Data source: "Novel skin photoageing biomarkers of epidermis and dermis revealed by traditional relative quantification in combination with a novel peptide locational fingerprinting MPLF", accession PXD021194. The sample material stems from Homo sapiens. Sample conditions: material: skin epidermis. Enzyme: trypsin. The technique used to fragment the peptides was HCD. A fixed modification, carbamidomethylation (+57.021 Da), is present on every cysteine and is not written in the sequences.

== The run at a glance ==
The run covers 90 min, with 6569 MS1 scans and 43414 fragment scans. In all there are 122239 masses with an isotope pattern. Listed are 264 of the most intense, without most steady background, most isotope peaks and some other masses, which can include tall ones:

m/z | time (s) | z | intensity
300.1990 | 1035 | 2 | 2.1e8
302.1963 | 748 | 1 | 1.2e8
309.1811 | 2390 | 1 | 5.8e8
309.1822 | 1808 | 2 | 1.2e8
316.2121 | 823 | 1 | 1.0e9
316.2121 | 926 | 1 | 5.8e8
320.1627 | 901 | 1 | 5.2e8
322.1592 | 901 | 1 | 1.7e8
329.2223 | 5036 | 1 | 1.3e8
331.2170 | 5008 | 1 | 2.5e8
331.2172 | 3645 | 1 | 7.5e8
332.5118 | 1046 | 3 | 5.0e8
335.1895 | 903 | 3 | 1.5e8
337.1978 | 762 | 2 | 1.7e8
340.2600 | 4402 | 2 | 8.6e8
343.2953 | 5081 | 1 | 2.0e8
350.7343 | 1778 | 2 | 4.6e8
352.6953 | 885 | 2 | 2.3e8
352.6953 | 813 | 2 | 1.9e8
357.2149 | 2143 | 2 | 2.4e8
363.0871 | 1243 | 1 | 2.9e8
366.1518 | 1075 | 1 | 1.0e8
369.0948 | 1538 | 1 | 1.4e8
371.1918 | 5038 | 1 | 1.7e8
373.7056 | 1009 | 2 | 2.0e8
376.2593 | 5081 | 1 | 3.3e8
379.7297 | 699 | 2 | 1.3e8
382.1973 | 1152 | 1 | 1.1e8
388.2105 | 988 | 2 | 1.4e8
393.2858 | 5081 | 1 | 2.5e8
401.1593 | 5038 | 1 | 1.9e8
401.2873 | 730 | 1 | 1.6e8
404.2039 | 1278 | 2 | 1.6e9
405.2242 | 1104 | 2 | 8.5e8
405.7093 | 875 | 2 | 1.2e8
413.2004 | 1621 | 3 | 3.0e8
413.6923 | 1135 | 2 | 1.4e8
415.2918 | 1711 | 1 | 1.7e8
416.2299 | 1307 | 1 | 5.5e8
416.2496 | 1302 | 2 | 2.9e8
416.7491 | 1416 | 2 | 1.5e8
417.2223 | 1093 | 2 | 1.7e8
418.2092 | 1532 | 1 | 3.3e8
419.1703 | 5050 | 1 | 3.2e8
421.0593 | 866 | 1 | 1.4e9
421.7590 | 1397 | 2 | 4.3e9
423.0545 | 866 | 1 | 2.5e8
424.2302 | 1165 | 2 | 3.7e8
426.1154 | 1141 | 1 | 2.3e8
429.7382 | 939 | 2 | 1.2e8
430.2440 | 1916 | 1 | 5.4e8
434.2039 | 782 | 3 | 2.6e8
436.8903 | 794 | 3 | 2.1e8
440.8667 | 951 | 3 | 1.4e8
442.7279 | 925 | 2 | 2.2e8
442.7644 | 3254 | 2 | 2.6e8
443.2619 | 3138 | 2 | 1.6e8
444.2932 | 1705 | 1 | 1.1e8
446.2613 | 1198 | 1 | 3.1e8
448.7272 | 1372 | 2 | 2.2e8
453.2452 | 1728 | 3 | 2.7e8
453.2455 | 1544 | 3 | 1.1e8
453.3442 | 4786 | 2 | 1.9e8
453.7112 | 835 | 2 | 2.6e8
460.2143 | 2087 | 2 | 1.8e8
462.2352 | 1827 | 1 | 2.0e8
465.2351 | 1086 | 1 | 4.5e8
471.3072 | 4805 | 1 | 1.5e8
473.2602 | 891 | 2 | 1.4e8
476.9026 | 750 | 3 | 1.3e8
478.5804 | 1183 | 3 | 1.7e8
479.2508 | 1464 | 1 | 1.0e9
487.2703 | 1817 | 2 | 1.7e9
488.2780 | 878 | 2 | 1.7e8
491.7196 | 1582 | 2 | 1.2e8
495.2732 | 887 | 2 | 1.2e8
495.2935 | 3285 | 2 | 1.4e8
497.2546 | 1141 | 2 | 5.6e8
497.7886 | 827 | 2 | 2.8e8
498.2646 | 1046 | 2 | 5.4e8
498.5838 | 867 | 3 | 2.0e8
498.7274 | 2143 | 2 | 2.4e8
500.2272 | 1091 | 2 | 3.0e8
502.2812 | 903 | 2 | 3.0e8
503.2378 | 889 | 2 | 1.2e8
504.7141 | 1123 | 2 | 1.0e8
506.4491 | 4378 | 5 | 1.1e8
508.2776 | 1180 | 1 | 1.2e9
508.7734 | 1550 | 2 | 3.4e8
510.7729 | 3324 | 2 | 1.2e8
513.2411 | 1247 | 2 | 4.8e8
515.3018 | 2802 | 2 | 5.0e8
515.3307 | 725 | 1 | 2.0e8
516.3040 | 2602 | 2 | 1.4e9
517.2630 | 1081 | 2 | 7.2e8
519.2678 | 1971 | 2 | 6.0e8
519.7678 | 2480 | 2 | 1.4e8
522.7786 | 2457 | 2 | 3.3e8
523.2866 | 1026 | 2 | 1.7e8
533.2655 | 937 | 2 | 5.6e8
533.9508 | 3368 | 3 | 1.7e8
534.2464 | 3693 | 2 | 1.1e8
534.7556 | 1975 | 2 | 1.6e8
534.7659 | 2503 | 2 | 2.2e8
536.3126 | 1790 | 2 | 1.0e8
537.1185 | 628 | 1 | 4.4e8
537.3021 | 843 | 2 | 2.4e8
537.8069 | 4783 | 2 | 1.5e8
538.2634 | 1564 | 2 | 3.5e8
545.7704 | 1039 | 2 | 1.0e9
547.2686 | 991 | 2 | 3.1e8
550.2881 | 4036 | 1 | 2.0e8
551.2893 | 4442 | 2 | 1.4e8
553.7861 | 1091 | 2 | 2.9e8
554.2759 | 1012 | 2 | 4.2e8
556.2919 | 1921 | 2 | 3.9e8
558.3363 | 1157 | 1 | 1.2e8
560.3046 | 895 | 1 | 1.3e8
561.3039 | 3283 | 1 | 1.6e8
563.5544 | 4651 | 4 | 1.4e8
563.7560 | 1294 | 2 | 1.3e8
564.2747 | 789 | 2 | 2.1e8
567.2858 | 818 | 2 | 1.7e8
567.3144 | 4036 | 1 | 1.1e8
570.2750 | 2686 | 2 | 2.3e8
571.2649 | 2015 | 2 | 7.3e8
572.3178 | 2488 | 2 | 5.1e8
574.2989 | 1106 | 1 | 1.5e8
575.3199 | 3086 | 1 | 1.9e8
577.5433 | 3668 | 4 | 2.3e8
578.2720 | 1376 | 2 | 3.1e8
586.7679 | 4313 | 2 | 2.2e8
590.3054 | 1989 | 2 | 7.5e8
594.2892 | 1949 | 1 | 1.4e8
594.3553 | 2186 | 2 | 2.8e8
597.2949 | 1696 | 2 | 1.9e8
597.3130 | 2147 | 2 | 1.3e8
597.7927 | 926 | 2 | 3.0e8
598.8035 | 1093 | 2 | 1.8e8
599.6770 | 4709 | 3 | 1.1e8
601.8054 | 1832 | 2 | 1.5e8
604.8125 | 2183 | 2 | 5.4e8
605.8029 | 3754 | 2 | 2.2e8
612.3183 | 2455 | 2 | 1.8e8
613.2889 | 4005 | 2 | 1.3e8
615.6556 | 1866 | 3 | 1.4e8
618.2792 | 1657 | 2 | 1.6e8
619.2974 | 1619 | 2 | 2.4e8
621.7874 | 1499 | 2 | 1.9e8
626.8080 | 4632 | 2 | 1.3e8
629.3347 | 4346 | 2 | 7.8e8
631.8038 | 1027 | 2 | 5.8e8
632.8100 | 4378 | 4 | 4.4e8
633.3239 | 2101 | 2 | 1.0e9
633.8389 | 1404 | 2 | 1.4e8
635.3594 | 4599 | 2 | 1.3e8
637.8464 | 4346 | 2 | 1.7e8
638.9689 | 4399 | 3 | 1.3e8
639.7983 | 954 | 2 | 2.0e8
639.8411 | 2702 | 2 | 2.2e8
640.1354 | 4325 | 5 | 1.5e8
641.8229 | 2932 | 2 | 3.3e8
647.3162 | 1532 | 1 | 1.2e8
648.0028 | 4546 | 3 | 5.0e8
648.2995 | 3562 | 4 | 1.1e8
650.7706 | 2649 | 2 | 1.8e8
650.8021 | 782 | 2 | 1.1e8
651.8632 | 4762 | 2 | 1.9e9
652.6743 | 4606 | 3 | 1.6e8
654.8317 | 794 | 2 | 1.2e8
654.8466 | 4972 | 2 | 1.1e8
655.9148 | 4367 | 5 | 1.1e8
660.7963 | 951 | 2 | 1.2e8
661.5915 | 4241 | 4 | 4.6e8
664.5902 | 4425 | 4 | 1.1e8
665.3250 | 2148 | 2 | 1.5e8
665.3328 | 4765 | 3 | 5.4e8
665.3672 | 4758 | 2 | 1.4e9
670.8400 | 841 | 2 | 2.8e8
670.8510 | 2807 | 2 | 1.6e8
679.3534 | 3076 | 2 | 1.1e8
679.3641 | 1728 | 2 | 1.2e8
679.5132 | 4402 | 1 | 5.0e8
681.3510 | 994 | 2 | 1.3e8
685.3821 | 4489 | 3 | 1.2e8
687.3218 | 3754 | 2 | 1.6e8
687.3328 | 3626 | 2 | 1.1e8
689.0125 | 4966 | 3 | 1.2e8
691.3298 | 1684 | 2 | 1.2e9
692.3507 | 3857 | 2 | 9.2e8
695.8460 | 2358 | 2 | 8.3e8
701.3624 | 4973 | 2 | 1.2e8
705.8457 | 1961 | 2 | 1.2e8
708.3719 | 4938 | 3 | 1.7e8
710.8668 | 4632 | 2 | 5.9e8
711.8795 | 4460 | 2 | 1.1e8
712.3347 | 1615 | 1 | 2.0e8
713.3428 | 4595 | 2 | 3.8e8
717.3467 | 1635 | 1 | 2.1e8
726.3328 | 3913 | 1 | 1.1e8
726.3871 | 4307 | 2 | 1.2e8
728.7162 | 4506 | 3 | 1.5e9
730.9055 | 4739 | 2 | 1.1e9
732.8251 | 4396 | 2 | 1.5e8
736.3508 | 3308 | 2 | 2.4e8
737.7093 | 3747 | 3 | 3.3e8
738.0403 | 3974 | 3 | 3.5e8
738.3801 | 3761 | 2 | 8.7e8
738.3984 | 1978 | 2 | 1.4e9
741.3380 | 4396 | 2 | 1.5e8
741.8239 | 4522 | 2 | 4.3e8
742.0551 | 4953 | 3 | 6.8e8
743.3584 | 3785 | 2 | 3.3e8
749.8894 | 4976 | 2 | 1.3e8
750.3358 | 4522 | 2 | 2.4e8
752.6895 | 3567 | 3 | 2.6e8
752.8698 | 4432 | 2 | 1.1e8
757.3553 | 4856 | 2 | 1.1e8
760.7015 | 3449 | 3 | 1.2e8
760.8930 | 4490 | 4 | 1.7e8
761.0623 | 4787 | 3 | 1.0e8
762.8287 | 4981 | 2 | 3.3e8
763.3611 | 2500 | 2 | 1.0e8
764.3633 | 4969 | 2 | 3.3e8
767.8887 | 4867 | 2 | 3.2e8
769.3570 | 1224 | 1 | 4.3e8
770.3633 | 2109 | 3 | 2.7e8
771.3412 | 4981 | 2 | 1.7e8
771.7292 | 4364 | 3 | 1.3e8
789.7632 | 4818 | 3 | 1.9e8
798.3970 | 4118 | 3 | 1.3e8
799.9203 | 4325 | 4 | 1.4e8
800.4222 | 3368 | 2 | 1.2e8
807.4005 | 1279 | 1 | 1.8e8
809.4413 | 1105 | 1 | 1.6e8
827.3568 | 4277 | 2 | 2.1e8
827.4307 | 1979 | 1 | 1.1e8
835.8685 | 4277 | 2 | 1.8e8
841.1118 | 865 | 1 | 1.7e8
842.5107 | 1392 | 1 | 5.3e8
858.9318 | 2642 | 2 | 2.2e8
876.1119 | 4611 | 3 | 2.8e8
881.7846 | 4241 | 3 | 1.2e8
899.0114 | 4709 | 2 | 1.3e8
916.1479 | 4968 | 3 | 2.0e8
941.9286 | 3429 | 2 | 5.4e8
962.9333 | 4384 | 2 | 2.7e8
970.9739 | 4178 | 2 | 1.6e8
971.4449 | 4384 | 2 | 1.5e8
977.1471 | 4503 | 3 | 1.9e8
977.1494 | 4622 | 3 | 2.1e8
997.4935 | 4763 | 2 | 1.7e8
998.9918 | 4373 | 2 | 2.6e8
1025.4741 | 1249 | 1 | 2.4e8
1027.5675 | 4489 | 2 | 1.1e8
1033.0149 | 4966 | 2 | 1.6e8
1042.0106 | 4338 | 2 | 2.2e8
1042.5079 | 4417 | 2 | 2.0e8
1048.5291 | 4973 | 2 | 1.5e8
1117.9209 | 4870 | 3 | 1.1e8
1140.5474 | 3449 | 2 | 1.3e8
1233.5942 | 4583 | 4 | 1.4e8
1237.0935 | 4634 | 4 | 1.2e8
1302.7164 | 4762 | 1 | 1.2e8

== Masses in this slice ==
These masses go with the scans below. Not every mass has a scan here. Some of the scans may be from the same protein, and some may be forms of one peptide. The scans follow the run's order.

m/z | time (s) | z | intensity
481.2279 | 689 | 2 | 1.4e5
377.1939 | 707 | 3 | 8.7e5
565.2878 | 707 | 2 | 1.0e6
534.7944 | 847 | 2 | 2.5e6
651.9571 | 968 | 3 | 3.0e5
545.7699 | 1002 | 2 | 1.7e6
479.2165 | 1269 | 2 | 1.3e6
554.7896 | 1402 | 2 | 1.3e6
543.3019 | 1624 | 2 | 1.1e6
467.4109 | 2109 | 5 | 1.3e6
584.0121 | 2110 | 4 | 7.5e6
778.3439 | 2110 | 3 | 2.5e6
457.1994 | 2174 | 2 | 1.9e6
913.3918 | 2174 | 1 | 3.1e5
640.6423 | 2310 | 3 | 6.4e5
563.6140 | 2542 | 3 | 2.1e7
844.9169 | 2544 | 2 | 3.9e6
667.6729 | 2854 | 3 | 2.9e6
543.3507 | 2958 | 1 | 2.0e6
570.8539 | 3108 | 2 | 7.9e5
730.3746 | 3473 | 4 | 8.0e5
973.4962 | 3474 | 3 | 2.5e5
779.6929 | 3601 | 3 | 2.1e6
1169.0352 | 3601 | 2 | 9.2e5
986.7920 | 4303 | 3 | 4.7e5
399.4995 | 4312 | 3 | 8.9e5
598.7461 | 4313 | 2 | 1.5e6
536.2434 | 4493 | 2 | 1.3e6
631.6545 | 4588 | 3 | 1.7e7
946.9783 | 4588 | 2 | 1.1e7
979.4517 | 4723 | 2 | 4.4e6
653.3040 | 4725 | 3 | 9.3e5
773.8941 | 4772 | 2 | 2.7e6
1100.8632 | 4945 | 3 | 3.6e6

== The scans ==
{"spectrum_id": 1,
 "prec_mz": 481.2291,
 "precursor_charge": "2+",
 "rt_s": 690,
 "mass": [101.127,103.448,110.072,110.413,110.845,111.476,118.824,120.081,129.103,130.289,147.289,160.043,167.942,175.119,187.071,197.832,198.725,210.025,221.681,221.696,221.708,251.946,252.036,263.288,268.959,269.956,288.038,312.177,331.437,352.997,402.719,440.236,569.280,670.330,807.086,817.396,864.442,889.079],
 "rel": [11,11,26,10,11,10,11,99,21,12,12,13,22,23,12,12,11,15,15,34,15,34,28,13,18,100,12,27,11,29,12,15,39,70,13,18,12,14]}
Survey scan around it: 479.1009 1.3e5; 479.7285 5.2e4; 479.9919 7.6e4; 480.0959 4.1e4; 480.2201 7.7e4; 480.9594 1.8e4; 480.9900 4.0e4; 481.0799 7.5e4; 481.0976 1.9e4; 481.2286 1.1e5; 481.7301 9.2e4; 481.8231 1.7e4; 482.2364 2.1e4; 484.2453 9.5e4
Sequences that fit:
1. GSFTEQHR [99%]
What each peak is: immonium H (110.072), immonium F (120.081), y1 (175.119), y2 (312.177), y3 (440.236), y4 (569.280), y5 (670.330), y6 (817.396)

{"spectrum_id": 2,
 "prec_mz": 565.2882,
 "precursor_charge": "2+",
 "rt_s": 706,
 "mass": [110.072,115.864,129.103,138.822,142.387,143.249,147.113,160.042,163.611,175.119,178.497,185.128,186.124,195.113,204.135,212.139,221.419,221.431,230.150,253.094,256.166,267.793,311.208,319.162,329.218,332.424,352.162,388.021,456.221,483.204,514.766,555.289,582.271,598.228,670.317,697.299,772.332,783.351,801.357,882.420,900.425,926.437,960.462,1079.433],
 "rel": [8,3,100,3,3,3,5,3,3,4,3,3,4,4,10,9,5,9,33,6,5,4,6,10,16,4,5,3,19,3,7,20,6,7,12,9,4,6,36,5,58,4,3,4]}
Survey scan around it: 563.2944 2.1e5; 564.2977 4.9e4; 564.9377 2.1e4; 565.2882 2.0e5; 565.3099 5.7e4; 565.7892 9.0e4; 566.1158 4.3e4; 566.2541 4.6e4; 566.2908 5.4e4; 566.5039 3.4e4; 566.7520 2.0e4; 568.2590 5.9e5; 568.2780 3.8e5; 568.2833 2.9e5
Sequences that fit:
1. TKVMDVHDGK [99%]
What each peak is: immonium H (110.072), y1-H2O (129.103), y1 (147.113), y2-H2O (186.124), y2 (204.135), b2-H2O (212.139), b2 (230.150), internal HD (253.094), b3-H2O (311.208), y3 (319.162), b3 (329.218), internal DVH (352.162), y4 (456.221), internal MDVH (483.204), y9++ (514.766), y5 (555.289), y6 (670.317), y7-H2O (783.351), y7 (801.357), y8-H2O (882.420), y8 (900.425), b8 (926.437)

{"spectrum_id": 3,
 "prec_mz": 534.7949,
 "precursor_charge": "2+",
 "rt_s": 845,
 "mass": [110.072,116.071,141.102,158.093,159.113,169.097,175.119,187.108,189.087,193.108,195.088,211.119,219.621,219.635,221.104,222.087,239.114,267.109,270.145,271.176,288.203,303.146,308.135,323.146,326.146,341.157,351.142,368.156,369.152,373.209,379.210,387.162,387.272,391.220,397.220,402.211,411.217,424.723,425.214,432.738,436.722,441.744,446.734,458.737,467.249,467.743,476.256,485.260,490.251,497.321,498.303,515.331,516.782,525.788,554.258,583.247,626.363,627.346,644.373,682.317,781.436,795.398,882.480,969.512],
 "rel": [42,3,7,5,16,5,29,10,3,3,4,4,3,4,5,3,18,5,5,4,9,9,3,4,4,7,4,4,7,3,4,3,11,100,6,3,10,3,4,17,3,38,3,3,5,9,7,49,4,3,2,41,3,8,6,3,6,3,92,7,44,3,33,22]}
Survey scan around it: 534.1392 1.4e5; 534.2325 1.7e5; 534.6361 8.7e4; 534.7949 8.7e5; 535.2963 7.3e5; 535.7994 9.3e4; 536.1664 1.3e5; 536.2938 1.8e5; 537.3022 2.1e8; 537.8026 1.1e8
Sequences that fit:
1. VSTHEQVLR [99%]
What each peak is: immonium H (110.072), y1-NH3 (158.093), a2 (159.113), b2-H2O (169.097), y1 (175.119), b2 (187.108), internal ST (189.087), internal TH-CO (211.119), internal TH-H2O (221.104), internal TH (239.114), internal HE (267.109), b3-H2O (270.145), y2-NH3 (271.176), y2 (288.203), internal STH-H2O (308.135), internal STH (326.146), internal THE (368.156), y3 (387.272), y6++ (391.220), a4 (397.220), b4 (425.214), y7-H2O++ (432.738), y7++ (441.744), y8-H2O++ (476.256), y8++ (485.260), y4-H2O (497.321), y4-NH3 (498.303), y4 (515.331), parent-H2O++ (525.788), b5 (554.258), y5-H2O (626.363), y5-NH3 (627.346), y5 (644.373), b6 (682.317), y6 (781.436), y7 (882.480), y8 (969.512)

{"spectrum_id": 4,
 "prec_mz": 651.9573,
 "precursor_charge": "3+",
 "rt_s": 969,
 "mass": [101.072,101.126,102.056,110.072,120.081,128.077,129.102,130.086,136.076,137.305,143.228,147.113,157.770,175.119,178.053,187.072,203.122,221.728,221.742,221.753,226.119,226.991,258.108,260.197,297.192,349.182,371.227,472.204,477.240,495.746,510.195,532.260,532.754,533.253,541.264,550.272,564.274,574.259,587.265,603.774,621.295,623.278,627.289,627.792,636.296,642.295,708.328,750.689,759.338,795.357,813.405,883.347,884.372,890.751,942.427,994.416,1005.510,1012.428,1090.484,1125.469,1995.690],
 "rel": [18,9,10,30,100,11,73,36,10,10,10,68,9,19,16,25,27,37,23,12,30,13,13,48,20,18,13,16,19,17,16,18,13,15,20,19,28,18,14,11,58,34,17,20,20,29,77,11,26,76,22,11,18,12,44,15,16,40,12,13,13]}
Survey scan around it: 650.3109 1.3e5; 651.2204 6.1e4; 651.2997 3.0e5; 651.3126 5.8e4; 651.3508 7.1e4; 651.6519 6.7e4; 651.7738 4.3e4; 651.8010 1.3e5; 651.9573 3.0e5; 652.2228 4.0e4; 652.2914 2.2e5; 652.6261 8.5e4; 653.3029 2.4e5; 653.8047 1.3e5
Sequences that fit:
1. GEDAHLSSSQFSSGSQSSR [99%]
What each peak is: immonium Q (101.072), immonium E (102.056), immonium H (110.072), immonium F (120.081), y1 (175.119), b2 (187.072), y3 (349.182), y4 (477.240), b5 (510.195), y5 (564.274), y6 (621.295), b6 (623.278), y7 (708.328), y8 (795.357), b9 (884.372), y9 (942.427), b10-H2O (994.416), b10 (1012.428)

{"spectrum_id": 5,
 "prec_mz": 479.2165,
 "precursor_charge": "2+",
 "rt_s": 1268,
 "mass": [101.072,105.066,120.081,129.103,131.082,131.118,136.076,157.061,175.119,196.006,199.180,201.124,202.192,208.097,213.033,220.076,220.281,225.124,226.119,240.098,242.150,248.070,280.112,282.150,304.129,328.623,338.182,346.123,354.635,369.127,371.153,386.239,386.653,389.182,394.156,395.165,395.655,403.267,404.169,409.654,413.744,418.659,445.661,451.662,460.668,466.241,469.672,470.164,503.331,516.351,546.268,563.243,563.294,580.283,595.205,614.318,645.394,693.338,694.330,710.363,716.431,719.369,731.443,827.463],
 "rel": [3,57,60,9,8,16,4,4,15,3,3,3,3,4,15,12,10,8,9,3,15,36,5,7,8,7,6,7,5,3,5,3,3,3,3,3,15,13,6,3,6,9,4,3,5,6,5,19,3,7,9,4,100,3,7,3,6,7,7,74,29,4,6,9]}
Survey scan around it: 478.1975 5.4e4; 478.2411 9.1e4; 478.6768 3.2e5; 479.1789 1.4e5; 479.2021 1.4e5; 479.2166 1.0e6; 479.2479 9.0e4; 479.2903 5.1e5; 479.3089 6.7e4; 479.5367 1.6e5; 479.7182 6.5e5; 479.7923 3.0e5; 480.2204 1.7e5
Sequences that fit:
1. SCFPQYR [98%]
What each peak is: immonium Q (101.072), immonium F (120.081), immonium Y (136.076), y1 (175.119), a2 (220.076), internal PQ (226.119), b2 (248.070), y4++ (282.150), y2 (338.182), internal PQY (389.182), y3 (466.241), y4-NH3 (546.268), y4 (563.294), y5-NH3 (693.338), y5 (710.363)

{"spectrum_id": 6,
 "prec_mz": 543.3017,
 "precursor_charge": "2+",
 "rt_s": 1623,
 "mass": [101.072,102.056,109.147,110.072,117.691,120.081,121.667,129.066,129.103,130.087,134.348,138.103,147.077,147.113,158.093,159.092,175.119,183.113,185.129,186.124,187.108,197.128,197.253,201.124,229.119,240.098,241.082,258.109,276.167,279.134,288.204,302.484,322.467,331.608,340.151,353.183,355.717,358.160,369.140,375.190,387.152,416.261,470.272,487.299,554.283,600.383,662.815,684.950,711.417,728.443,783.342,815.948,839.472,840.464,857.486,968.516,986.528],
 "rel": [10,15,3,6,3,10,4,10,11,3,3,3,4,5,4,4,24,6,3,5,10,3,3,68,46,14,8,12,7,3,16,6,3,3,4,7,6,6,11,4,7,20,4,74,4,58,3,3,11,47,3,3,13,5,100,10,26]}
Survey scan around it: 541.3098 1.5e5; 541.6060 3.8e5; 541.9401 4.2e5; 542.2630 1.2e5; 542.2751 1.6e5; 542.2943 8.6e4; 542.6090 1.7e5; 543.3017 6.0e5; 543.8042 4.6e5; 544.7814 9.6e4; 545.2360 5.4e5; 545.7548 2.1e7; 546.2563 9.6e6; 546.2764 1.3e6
Sequences that fit:
1. VEEQLAQLR [99%]
What each peak is: immonium Q (101.072), immonium E (102.056), y1-NH3 (158.093), y1 (175.119), internal LA (185.129), a2 (201.124), b2 (229.119), internal EQ-H2O (240.098), internal EQ (258.109), y2 (288.204), b3-H2O (340.151), b3 (358.160), internal EEQ-H2O (369.140), internal EEQ (387.152), y3 (416.261), y4-NH3 (470.272), y4 (487.299), y5 (600.383), y6-NH3 (711.417), y6 (728.443), y7-H2O (839.472), y7-NH3 (840.464), y7 (857.486), y8-H2O (968.516), y8 (986.528)

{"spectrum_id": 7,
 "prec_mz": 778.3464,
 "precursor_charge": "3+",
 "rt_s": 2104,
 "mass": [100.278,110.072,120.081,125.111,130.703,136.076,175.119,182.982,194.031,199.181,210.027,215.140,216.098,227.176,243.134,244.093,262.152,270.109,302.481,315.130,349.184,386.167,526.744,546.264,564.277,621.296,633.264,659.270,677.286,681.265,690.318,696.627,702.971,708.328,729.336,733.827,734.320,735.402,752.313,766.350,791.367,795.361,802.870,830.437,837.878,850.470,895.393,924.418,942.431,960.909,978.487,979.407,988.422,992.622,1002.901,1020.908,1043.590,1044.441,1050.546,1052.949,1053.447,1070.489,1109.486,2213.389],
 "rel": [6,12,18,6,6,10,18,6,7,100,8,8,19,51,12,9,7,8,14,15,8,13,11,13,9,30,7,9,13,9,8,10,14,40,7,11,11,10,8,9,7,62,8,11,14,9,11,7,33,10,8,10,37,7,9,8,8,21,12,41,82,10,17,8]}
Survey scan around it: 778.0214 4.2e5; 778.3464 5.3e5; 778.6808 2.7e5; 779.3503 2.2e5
Against scan 4, this peptide measures about 379.17 Da heavier. Recurring here: that scan's y1, y3, y5, y6, y7, y8 and y9.
Sequences that fit:
1. LLEGEDAHLSSSQFSSGSQSSR plus an aluminium ion in place of three protons (+23.958 Da), site not determined [90%]
What each peak is: immonium H (110.072), immonium F (120.081), y1 (175.119), a2 (199.181), internal LE-CO (215.140), internal SQ (216.098), b2 (227.176), internal LE (243.134), y2 (262.152), y3 (349.184), y10-H2O++ (526.744), y5-H2O (546.264), y5 (564.277), y6 (621.296), b6 (681.265), y7-H2O (690.318), y7 (708.328), b7 (752.313), y15++ (791.367), y8 (795.361), y9-H2O (924.418), y9 (942.431), y18++ (960.909), y10 (1070.489)

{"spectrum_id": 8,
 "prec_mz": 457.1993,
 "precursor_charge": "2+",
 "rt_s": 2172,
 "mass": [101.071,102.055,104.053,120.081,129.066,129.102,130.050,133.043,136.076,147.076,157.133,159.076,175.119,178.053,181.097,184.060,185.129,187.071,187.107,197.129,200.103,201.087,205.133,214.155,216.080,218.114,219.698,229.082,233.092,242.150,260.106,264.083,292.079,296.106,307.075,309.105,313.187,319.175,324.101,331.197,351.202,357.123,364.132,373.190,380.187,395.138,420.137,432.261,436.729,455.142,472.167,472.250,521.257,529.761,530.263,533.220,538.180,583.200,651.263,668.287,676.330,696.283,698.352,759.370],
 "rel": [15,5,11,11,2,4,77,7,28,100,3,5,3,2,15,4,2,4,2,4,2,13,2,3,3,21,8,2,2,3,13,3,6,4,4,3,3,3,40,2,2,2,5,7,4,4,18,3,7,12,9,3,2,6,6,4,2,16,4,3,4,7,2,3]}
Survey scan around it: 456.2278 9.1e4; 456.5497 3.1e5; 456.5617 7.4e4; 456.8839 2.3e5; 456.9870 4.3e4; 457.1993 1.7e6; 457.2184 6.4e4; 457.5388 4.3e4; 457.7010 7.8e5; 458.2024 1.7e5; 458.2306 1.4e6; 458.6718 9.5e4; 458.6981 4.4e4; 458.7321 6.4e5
Sequences that fit:
1. YCMQLAQ [95%]
What each peak is: immonium Q (101.071), immonium M (104.053), y1-H2O (129.066), y1-NH3 (130.050), immonium C(cam) (133.043), immonium Y (136.076), y1 (147.076), internal LA-CO (157.133), internal LA (185.129), y2-H2O (200.103), y2-NH3 (201.087), internal QL-CO (214.155), y2 (218.114), internal QL (242.150), internal MQ (260.106), internal CM-CO (264.083), internal CM (292.079), a2 (296.106), y3-H2O (313.187), b2 (324.101), y3 (331.197), internal MQL (373.190), internal CMQ (420.137), b3 (455.142), internal CMQL (533.220), b4 (583.200), a5 (668.287), b5 (696.283)

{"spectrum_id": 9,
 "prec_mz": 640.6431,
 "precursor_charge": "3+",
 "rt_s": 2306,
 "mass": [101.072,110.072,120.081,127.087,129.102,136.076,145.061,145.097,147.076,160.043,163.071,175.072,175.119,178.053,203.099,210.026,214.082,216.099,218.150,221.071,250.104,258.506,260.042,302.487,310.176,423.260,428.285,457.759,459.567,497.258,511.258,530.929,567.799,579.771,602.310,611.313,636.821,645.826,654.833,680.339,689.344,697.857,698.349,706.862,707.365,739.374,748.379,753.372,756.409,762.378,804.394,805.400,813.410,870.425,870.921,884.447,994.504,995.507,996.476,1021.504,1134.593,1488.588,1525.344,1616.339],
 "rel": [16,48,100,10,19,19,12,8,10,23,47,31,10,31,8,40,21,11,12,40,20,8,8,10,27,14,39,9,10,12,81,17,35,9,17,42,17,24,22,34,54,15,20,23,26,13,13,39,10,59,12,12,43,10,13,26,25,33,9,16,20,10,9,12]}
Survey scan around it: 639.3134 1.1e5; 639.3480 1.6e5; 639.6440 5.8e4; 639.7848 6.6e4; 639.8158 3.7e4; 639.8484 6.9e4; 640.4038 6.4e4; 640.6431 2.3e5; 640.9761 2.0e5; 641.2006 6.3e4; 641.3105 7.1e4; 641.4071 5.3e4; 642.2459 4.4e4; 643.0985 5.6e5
Sequences that fit:
1. RLLEGEDAHLSSSQFSSG [99%]
What each peak is: immonium Q (101.072), immonium H (110.072), immonium F (120.081), b2-NH3++ (127.087), y2-H2O (145.061), internal SS-CO (147.076), y2 (163.071), internal SS (175.072), internal SQ (216.099), y3 (250.104), b9++ (511.258), b10++ (567.799), b11-H2O++ (602.310), b11++ (611.313), b12-H2O++ (645.826), b12++ (654.833), b13-H2O++ (689.344), b13++ (698.349), b14-H2O++ (753.372), b14++ (762.378), b7 (813.410), b16-H2O++ (870.425), b16-NH3++ (870.921), b8 (884.447), b9 (1021.504), b10 (1134.593)

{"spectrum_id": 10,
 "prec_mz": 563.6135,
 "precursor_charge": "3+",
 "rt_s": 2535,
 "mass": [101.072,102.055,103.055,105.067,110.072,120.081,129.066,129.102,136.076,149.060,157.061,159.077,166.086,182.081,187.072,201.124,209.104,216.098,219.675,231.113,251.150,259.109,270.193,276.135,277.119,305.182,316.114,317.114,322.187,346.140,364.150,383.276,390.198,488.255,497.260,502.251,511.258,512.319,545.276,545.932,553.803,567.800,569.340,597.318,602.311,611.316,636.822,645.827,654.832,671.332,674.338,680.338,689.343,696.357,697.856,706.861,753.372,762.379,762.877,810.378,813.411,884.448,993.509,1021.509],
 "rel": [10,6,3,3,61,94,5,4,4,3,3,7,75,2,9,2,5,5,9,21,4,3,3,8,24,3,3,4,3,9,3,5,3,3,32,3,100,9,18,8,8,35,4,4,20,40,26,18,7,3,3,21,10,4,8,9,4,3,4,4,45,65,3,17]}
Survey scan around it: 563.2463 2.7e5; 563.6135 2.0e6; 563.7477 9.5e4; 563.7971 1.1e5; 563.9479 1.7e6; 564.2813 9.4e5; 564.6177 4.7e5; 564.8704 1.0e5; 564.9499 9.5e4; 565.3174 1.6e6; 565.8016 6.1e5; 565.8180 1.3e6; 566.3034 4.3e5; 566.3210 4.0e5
Against scan 9, this peptide measures about 231.09 Da lighter. The peaks in common include scan 9's b7, b8, b9, b9++, b10++, b11++, b12++ and b14++.
Sequences that fit:
1. RLLEGEDAHLSSSQF [99%]
What each peak is: immonium Q (101.072), immonium E (102.055), immonium H (110.072), immonium F (120.081), internal EG-CO (159.077), y1 (166.086), internal EG (187.072), internal LS (201.124), internal AH (209.104), internal SQ (216.098), internal HL (251.150), b2 (270.193), y2-H2O (276.135), y2-NH3 (277.119), internal EGE (316.114), internal AHL (322.187), y3-NH3 (364.150), b3 (383.276), b9-H2O++ (502.251), b9++ (511.258), b4 (512.319), b10++ (567.800), b5 (569.340), b11-H2O++ (602.311), b11++ (611.316), b12-H2O++ (645.827), b12++ (654.832), b13-H2O++ (689.343), b14-H2O++ (753.372), b14++ (762.379), b14++ 13C (762.877), b7 (813.411), b8 (884.448), a9 (993.509), b9 (1021.509)

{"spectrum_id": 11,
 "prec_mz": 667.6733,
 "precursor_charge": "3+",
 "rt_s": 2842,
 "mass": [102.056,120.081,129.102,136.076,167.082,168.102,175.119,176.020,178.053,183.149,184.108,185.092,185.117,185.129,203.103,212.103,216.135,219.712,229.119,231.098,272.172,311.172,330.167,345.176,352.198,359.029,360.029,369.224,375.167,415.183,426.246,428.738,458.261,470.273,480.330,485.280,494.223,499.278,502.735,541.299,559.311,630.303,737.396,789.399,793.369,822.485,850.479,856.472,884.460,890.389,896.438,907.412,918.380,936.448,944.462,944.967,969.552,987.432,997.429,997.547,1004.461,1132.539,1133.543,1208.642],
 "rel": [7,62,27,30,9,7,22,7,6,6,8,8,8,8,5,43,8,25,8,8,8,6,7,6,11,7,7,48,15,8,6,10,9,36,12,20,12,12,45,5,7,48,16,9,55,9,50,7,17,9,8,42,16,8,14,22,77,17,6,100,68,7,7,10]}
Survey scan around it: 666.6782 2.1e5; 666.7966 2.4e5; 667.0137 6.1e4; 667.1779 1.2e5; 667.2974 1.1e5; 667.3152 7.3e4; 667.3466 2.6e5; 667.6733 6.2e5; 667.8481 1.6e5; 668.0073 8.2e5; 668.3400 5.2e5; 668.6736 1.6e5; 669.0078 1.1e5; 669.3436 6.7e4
Sequences that fit:
1. LPLRPSEGFPNYCTPPR [99%]
What each peak is: immonium E (102.056), immonium F (120.081), immonium Y (136.076), internal PS-H2O (167.082), y1 (175.119), a2 (183.149), internal PN-CO (184.108), internal PS (185.092), y3++ (185.117), internal PN (212.103), y2 (272.172), y3-NH3 (352.198), y3 (369.224), internal PNY (375.167), y4 (470.273), b4 (480.330), y8-NH3++ (494.223), b9++ (499.278), y8++ (502.735), y5 (630.303), y6 (793.369), a8 (822.485), b8 (850.479), y7-NH3 (890.389), y7 (907.412), y16++ (944.462), y16++ 13C (944.967), a9 (969.552), y8-NH3 (987.432), b9 (997.547), y8 (1004.461), b11 (1208.642)

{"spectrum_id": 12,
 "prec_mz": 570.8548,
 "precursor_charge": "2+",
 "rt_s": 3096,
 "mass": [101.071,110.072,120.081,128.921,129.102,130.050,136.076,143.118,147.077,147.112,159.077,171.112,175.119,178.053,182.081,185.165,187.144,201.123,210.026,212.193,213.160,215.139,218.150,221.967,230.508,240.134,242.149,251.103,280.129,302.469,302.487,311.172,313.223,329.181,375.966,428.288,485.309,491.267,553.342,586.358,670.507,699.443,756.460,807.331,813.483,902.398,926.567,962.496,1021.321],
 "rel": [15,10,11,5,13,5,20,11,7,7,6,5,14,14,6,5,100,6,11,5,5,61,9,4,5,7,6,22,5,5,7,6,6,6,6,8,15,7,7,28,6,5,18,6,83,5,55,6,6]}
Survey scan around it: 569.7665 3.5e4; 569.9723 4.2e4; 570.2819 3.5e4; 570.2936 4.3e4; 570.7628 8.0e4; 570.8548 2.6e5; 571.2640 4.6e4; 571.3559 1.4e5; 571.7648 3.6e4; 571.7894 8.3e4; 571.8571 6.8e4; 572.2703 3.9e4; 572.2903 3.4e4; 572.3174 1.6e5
Sequences that fit:
1. TLIGGITGPIAK [99%]
What each peak is: y1-H2O (129.102), internal IG-CO (143.118), y1 (147.112), internal TG (159.077), internal IG (171.112), a2 (187.144), y2-NH3 (201.123), b2 (215.139), y2 (218.150), y3-H2O (313.223), internal GGIT (329.181), y4 (428.288), y5 (485.309), y6 (586.358), y7 (699.443), y8 (756.460), y9 (813.483), y10 (926.567)

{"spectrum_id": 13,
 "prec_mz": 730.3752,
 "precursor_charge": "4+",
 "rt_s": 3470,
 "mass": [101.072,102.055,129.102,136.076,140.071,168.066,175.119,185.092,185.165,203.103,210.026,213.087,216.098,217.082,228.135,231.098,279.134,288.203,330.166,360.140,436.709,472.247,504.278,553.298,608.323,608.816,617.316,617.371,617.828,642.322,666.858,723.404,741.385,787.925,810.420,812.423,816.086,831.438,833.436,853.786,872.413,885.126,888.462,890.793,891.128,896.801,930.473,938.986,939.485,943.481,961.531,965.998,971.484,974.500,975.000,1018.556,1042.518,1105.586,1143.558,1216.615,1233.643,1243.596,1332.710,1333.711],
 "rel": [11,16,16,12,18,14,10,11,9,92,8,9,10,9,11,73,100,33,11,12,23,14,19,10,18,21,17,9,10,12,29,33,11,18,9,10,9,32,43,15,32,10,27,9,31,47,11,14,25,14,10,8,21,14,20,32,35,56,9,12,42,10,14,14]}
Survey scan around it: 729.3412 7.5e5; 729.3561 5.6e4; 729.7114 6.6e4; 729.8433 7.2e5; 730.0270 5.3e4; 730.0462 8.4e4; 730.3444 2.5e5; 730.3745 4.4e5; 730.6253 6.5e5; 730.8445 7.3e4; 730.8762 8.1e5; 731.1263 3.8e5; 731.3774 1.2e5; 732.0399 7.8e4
Sequences that fit:
1. TEELNREVATNSELVQSGKSEISELR [99%]
What each peak is: immonium Q (101.072), immonium E (102.055), y1 (175.119), a2 (203.103), b2-H2O (213.087), internal TN (216.098), internal SE (217.082), internal LN (228.135), b2 (231.098), y2 (288.203), internal SEL (330.166), b3 (360.140), b7++ (436.709), y4 (504.278), y10++ (553.298), y11-H2O++ (608.323), y11-NH3++ (608.816), y12++ (666.858), y13++ (723.404), y14++ (787.925), y22+++ (816.086), y15++ (831.438), y7 (833.436), y23+++ (853.786), b7 (872.413), y16++ (888.462), y24+++ (896.801), y17-NH3++ (930.473), y17++ (938.986), y17++ 13C (939.485), a8 (943.481), y8 (961.531), y18-NH3++ (965.998), b8 (971.484), y18++ (974.500), y18++ 13C (975.000), y9 (1018.556), b9 (1042.518), y10 (1105.586), b10 (1143.558), y11-NH3 (1216.615), y11 (1233.643), y12 (1332.710), y12 13C (1333.711)

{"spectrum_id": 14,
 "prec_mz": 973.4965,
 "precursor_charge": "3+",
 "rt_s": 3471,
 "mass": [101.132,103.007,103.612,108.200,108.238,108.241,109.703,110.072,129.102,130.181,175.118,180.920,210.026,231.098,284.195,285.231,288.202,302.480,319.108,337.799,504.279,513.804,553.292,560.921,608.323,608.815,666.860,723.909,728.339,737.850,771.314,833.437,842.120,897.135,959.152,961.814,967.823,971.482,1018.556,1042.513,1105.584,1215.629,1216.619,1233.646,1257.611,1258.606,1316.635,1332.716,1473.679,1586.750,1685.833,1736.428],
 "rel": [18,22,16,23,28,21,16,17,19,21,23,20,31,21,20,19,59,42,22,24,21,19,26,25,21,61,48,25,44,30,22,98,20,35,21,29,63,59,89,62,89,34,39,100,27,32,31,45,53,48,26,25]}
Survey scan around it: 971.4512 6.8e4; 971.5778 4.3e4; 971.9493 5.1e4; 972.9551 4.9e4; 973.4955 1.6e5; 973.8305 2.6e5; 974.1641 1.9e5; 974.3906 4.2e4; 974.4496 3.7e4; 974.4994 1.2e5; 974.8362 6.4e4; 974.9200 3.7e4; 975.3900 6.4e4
The same neutral mass as scan 13, at another charge and at about the same time. The peaks in common include scan 13's y4, y7, y9, y10, y10++, y11, y12 and y12++.
Sequences that fit:
1. TEELNREVATNSELVQSGKSEISELR [99%]
What each peak is: y1 (175.118), b2 (231.098), y2 (288.202), y4 (504.279), y10++ (553.292), y11-H2O++ (608.323), y11-NH3++ (608.815), y12++ (666.860), b13-H2O++ (728.339), y7 (833.437), parent-NH3+++ (967.823), b8 (971.482), y9 (1018.556), b9 (1042.513), y10 (1105.584), y11-H2O (1215.629), y11-NH3 (1216.619), y11 (1233.646), b11 (1257.611), b11 13C (1258.606), y12 (1332.716), b13 (1473.679), b14 (1586.750), b15 (1685.833)

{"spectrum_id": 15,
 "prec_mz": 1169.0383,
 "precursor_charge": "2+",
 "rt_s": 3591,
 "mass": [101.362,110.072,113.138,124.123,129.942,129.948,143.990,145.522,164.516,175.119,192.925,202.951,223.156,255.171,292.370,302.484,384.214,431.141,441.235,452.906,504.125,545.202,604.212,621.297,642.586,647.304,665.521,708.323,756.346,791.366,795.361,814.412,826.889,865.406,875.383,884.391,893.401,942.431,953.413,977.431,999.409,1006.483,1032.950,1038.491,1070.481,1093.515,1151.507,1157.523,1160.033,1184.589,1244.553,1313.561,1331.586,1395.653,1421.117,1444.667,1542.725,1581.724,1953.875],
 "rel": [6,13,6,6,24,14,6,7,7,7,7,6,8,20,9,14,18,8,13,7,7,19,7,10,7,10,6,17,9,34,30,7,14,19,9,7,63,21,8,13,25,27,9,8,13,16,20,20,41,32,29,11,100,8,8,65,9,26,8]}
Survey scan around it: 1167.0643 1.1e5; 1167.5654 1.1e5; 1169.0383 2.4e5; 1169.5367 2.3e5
Relative to scan 7, this peptide measures about 4.04 Da heavier. Shared peaks include scan 7's y1, y6, y7, y8, y9, y10 and y15++. Shifted by that mass: that scan's b7 to 756.346.
Sequences that fit:
1. (fo)-LLEGEDAHLSSSQFSSGSQSSR [90%]
What each peak is: immonium H (110.072), y1 (175.119), b2 (255.171), b3 (384.214), internal EGED (431.141), b4 (441.235), y6 (621.297), y7 (708.323), b7 (756.346), y15++ (791.366), y8 (795.361), y16++ (826.889), a8 (865.406), b8-H2O (875.383), y17++ (884.391), b8 (893.401), y9 (942.431), y19++ (977.431), b9 (1006.483), y20-H2O++ (1032.950), y10 (1070.481), b10 (1093.515), y11 (1157.523), parent-H2O++ (1160.033), y12 (1244.553), y13-H2O (1313.561), y13 (1331.586), b13 (1395.653), y14 (1444.667), b14 (1542.725), y15 (1581.724), y19 (1953.875)

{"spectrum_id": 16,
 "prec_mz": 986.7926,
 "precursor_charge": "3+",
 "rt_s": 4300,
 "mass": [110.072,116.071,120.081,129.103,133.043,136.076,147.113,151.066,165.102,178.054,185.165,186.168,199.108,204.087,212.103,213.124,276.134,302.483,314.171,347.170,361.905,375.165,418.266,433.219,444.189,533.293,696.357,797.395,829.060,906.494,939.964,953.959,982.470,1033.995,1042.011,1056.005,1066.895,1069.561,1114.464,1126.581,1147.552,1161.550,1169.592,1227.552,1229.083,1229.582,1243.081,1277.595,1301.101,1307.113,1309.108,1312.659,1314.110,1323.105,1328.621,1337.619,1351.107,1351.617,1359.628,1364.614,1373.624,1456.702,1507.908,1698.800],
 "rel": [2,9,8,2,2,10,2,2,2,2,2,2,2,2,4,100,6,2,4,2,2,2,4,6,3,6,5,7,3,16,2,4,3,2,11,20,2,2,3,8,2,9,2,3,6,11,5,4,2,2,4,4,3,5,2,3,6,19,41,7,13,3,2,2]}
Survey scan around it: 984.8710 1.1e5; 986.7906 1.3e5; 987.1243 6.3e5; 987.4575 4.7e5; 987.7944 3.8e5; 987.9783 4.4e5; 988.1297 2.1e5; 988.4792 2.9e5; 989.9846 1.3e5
Sequences that fit:
1. RFEPCSSSYLPLRPSEGFPNYCTPP [99%]
What each peak is: y1 (116.071), immonium F (120.081), immonium C(cam) (133.043), immonium Y (136.076), internal TP (199.108), internal PN (212.103), y2 (213.124), y3 (314.171), internal PNY (375.165), b3 (433.219), b13++ (797.395), b16++ (953.959), b17++ (982.470), b18++ (1056.005), b9 (1114.464), b20++ (1161.550), b10 (1227.552), b21++ (1243.081), b22++ (1323.105), b23-H2O++ (1364.614), b23++ (1373.624)

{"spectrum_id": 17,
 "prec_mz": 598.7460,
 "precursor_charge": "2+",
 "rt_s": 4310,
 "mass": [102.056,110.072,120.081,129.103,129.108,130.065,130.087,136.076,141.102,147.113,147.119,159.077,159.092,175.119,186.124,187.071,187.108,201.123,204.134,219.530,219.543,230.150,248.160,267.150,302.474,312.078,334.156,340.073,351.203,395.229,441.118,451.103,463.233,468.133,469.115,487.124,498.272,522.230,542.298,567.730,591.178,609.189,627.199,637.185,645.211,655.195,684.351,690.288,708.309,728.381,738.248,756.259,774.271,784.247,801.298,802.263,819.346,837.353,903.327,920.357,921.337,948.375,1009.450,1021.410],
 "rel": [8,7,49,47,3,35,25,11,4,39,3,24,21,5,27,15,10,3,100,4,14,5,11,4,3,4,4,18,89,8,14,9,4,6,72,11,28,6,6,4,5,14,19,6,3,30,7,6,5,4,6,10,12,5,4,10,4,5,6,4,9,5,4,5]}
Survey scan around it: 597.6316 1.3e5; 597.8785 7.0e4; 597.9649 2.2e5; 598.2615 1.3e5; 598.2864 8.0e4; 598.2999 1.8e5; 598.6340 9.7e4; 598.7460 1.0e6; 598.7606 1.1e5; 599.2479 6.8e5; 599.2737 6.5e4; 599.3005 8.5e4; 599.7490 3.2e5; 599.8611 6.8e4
Sequences that fit:
1. DAEEWFFTK plus an aluminium ion in place of three protons (+23.958 Da), site not determined [90%]
What each peak is: immonium E (102.056), immonium F (120.081), y1-H2O (129.103), y1-NH3 (130.087), y1 (147.113), a2 (159.077), immonium W (159.092), b2 (187.071), y2-H2O (230.150), y2 (248.160), a3 (312.078), b3 (340.073), y3 (395.229), a4 (441.118), b4-H2O (451.103), b4 (469.115), y4 (542.298), a5 (627.199), b5-H2O (637.185), b5 (655.195), y5 (728.381), a6 (774.271), b6-H2O (784.247), b6 (802.263)

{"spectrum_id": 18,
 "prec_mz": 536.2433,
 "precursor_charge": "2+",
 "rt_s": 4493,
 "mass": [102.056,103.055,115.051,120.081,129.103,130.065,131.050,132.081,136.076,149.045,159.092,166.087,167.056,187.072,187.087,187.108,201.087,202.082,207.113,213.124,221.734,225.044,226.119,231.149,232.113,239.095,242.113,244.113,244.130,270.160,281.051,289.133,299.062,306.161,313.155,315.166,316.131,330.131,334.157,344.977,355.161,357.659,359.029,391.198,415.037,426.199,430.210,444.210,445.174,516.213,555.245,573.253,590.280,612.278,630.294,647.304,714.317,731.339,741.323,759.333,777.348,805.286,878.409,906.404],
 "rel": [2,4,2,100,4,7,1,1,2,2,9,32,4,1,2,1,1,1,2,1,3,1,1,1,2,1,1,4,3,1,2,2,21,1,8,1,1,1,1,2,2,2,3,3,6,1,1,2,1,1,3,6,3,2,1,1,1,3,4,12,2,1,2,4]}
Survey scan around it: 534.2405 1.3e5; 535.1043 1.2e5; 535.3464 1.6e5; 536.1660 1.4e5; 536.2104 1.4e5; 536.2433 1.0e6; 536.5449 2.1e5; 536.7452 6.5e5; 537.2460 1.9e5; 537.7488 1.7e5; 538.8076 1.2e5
Sequences that fit:
1. KDAEEWFF [99%]
What each peak is: immonium E (102.056), immonium F (120.081), immonium W (159.092), y1 (166.087), internal DA (187.072), internal AE (201.087), b2-H2O (226.119), b2 (244.130), internal WF-CO (306.161), y2 (313.155), b3 (315.166), internal EW (316.131), internal AEE (330.131), internal WF (334.157), b4-H2O (426.199), b4 (444.210), internal EEW (445.174), internal AEEW (516.213), b5-H2O (555.245), b5 (573.253), a6 (731.339), b6-H2O (741.323), b6 (759.333), a7 (878.409), b7 (906.404)

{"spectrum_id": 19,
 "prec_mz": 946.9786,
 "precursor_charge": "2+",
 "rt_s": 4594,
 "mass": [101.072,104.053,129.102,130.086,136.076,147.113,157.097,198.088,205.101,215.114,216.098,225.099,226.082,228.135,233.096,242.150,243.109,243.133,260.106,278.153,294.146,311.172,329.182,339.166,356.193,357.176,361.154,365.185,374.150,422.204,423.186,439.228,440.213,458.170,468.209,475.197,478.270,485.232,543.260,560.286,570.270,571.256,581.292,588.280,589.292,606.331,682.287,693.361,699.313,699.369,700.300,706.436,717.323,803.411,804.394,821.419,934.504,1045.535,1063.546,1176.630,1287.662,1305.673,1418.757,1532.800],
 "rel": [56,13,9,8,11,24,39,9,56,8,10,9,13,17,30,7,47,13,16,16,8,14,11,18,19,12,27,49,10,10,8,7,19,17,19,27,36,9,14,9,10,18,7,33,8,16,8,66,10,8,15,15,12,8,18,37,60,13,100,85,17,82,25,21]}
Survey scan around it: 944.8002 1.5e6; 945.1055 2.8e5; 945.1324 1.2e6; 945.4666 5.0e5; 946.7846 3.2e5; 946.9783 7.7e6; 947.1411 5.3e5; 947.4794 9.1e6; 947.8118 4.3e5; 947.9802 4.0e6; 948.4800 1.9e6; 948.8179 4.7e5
Sequences that fit:
1. TMQNLEIELQSQLSMK [99%]
What each peak is: immonium Q (101.072), immonium M (104.053), y1-H2O (129.102), y1-NH3 (130.086), y1 (147.113), internal QS-H2O (198.088), a2 (205.101), internal QN-CO (215.114), internal QS (216.098), internal NL (228.135), b2 (233.096), internal LQ (242.150), internal QN (243.109), internal LE (243.133), internal MQ (260.106), y2 (278.153), internal LQS-H2O (311.172), internal LQS (329.182), internal NLE-H2O (339.166), internal QNL (356.193), internal NLE (357.176), b3 (361.154), y3 (365.185), internal MQN (374.150), b4-NH3 (458.170), b4 (475.197), y4 (478.270), a5 (560.286), b5-H2O (570.270), b5-NH3 (571.256), b5 (588.280), y5 (606.331), y6 (693.361), b6-H2O (699.313), b6-NH3 (700.300), b6 (717.323), y7-H2O (803.411), y7-NH3 (804.394), y7 (821.419), y8 (934.504), y9-H2O (1045.535), y9 (1063.546), y10 (1176.630), y11-H2O (1287.662), y11 (1305.673), y12 (1418.757), y13 (1532.800)

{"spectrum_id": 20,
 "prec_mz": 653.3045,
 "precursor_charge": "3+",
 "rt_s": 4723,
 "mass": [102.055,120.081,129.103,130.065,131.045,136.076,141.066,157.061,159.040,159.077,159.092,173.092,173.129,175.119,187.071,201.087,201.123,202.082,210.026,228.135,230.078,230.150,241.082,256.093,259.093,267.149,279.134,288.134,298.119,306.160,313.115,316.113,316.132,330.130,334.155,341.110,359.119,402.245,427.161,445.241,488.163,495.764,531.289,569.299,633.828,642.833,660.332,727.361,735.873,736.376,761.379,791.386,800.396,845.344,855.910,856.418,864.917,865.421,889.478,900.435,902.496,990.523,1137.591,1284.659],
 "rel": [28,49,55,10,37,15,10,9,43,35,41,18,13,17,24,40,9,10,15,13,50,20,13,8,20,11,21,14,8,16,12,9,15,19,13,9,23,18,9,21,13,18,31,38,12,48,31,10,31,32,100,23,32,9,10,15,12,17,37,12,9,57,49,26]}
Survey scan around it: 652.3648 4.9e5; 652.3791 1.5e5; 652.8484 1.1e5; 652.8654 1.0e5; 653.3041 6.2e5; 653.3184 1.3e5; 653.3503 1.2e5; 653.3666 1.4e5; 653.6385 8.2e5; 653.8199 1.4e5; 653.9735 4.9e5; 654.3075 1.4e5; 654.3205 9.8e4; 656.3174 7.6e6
Sequences that fit:
1. (carb)-DAEEWFFTKTEELNR [90%]
What each peak is: immonium E (102.055), immonium F (120.081), a1 (131.045), b1 (159.040), immonium W (159.092), internal AE-CO (173.092), y1 (175.119), internal AE (201.087), a2 (202.082), internal LN (228.135), b2 (230.078), internal TK (230.150), internal EE-H2O (241.082), internal EE (259.093), internal EW-CO (288.134), internal EW-H2O (298.119), internal WF-CO (306.160), internal EW (316.132), internal AEE (330.130), internal WF (334.155), b3-H2O (341.110), b3 (359.119), y3 (402.245), y7++ (445.241), b4 (488.163), y8++ (495.764), y4 (531.289), y9++ (569.299), y10-H2O++ (633.828), y10++ (642.833), y5 (660.332), y11-NH3++ (727.361), y11++ (735.873), y11++ 13C (736.376), y6 (761.379), y12-H2O++ (791.386), y12++ (800.396), y13-H2O++ (855.910), y13-H2O++ 13C (856.418), y13++ (864.917), y13++ 13C (865.421), y7 (889.478), y14++ (900.435), y8 (990.523), y9 (1137.591), y10 (1284.659)

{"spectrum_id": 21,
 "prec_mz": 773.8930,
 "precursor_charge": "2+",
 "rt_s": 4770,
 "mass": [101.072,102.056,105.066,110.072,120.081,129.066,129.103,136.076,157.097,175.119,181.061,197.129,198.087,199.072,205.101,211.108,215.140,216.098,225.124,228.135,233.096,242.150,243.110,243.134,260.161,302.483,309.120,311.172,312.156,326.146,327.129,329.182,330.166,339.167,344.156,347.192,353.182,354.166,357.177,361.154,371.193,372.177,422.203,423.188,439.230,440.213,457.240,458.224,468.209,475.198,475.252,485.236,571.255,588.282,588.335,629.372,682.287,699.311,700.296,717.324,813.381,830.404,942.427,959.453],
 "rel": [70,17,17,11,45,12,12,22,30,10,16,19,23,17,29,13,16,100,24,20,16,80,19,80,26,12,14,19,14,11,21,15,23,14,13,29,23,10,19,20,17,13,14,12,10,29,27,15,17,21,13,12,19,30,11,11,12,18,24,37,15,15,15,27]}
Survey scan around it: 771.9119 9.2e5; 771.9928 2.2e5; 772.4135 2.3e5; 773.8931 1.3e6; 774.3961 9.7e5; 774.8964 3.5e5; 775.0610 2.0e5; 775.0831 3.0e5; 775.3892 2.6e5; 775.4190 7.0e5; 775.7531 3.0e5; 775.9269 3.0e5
Against scan 19, this peptide measures about 346.17 Da lighter. The peaks in common include that scan's b2, b3, b4, b5 and b6. Moved by the same mass: that scan's y5 to 260.161 (y2 here), y6 to 347.192 (y3 here), y7 to 475.252 (y4 here), y8 to 588.335 (y5 here).
Sequences that fit:
1. TMQNLEIELQSQL [99%]
What each peak is: immonium Q (101.072), immonium E (102.056), a2 (205.101), b2 (233.096), y2-H2O (242.150), y2-NH3 (243.134), y2 (260.161), internal QSQ-H2O (326.146), y3-H2O (329.182), y3-NH3 (330.166), internal NLE-H2O (339.167), internal QSQ (344.156), y3 (347.192), internal ELQ-H2O (353.182), internal EIE-H2O (354.166), internal NLE (357.177), b3 (361.154), internal ELQ (371.193), internal EIE (372.177), y4-H2O (457.240), y4-NH3 (458.224), b4 (475.198), y4 (475.252), internal QNLE (485.236), b5-NH3 (571.255), b5 (588.282), y5 (588.335), b6-H2O (699.311), b6-NH3 (700.296), b6 (717.324), b7-NH3 (813.381), b7 (830.404), b8-NH3 (942.427), b8 (959.453)

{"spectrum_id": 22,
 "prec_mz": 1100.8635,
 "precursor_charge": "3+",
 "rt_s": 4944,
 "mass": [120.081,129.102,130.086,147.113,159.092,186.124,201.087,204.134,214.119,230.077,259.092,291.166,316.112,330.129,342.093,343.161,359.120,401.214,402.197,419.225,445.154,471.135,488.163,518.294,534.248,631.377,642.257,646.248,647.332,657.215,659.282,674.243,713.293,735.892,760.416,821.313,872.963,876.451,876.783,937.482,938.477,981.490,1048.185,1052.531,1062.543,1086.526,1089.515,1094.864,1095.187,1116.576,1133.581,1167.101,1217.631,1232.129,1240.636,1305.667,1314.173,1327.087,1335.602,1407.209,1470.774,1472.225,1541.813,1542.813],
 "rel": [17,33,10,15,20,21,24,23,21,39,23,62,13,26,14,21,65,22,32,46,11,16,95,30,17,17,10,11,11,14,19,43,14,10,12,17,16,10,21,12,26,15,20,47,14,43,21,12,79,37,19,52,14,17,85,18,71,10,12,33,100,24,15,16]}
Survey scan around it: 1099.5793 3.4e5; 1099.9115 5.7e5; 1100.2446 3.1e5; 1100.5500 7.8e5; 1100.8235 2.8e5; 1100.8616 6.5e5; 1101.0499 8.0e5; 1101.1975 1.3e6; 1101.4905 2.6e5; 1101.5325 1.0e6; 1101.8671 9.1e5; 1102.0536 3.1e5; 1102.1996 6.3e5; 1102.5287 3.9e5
Against scan 20, this peptide measures about 1342.68 Da heavier. Recurring here: scan 20's b2, b3 and b4. Moved by the same mass, divided by the ion's charge: scan 20's y7++ to 1116.576 (y20++ here), y8++ to 1167.101 (y21++ here), y9++ to 1240.636 (y22++ here), y10++ to 1314.173 (y23++ here), y11++ to 1407.209 (y24++ here).
Sequences that fit:
1. (carb)-DAEEWFFTKTEELNREVATNSELVQSGK [90%]
What each peak is: immonium F (120.081), y1-H2O (129.102), y1-NH3 (130.086), y1 (147.113), immonium W (159.092), y2-H2O (186.124), internal AE (201.087), y2 (204.134), b2 (230.077), internal EE (259.092), y3 (291.166), internal AEE (330.129), b3 (359.120), y4-H2O (401.214), y4-NH3 (402.197), y4 (419.225), b4 (488.163), y5 (518.294), y6 (631.377), a5 (646.248), b5 (674.243), y7 (760.416), b6 (821.313), y16++ (872.963), y17++ (937.482), y25+++ (981.490), y27+++ (1048.185), y19++ (1052.531), y10 (1062.543), parent-H2O+++ (1094.864), parent-NH3+++ (1095.187), y20++ (1116.576), y11 (1133.581), y21++ (1167.101), y22-NH3++ (1232.129), y22++ (1240.636), y23-NH3++ (1305.667), y23++ (1314.173), b22-NH3++ (1327.087), b22++ (1335.602), y24++ (1407.209)

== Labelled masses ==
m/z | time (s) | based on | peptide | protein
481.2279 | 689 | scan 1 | GSFTEQHR | KPRP (or a close relative)
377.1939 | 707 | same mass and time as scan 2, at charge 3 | TKVMDVHDGK | KRT14 (or a close relative)
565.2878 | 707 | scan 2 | TKVMDVHDGK | KRT14 (or a close relative)
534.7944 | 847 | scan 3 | VSTHEQVLR | KRT14 (or a close relative)
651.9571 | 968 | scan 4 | GEDAHLSSSQFSSGSQSSR | KRT14 (or a close relative)
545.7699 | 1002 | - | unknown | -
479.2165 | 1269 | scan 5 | SCFPQYR | KPRP (or a close relative)
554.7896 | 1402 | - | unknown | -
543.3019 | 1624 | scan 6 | VEEQLAQLR | KRT14 (or a close relative)
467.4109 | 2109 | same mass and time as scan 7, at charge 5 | LLEGEDAHLSSSQFSSGSQSSR and an aluminium ion in place of three protons (+23.958 Da), position not fixed by the fragments | KRT14 (or a close relative)
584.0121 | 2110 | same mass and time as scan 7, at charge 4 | LLEGEDAHLSSSQFSSGSQSSR with an aluminium ion in place of three protons (+23.958 Da); the site is not settled | KRT14 (or a close relative)
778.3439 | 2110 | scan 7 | LLEGEDAHLSSSQFSSGSQSSR + an aluminium ion in place of three protons (+23.958 Da) (site open) | KRT14 (or a close relative)
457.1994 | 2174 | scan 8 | YCMQLAQ | KRT14 (or a close relative)
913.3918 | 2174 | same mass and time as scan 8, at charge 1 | YCMQLAQ | KRT14 (or a close relative)
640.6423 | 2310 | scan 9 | RLLEGEDAHLSSSQFSSG | KRT14 (or a close relative)
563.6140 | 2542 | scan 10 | RLLEGEDAHLSSSQF | KRT14 (or a close relative)
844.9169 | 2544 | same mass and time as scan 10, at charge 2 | RLLEGEDAHLSSSQF | KRT14 (or a close relative)
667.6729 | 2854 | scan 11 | LPLRPSEGFPNYCTPPR | KPRP (or a close relative)
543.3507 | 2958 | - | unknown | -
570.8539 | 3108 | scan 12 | TLIGGITGPIAK | S100A16
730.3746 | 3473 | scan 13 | TEELNREVATNSELVQSGKSEISELR | KRT14 (or a close relative)
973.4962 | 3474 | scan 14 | TEELNREVATNSELVQSGKSEISELR | KRT14 (or a close relative)
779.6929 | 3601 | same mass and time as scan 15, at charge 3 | (fo)-LLEGEDAHLSSSQFSSGSQSSR | KRT14 (or a close relative)
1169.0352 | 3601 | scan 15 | (fo)-LLEGEDAHLSSSQFSSGSQSSR | KRT14 (or a close relative)
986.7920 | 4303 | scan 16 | RFEPCSSSYLPLRPSEGFPNYCTPP | KPRP (or a close relative)
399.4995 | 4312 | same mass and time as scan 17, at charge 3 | DAEEWFFTK and an aluminium ion in place of three protons (+23.958 Da), position not fixed by the fragments | KRT14 (or a close relative)
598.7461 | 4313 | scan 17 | DAEEWFFTK + an aluminium ion in place of three protons (+23.958 Da) (site open) | KRT14 (or a close relative)
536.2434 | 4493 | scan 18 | KDAEEWFF | KRT14 (or a close relative)
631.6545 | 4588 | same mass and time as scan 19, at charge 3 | TMQNLEIELQSQLSMK | KRT14 (or a close relative)
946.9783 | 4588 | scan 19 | TMQNLEIELQSQLSMK | KRT14 (or a close relative)
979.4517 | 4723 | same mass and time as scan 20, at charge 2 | (carb)-DAEEWFFTKTEELNR | KRT14 (or a close relative)
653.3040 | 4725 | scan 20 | (carb)-DAEEWFFTKTEELNR | KRT14 (or a close relative)
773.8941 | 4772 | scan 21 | TMQNLEIELQSQL | KRT14 (or a close relative)
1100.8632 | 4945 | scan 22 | (carb)-DAEEWFFTKTEELNREVATNSELVQSGK | KRT14 (or a close relative)

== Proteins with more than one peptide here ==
- Scans 1, 5, 11 and 16: 4 peptides of Keratinocyte proline-rich protein (KPRP, Q5T749). These scans cover residues 216-222, 241-248 and 274-299 of its 579 residues.
- Scans 2, 3, 4, 6, 7, 8, 9, 10, 13, 14, 15, 17, 18, 19, 20, 21 and 22: 15 peptides of Keratin, type I cytoskeletal 14 (KRT14, P02533). These scans cover residues 300-335, 337-352, 366-372, 380-388, 417-439, 450-459 and 461-469 of its 472 residues. 2 of the peptides could also come from a close relative.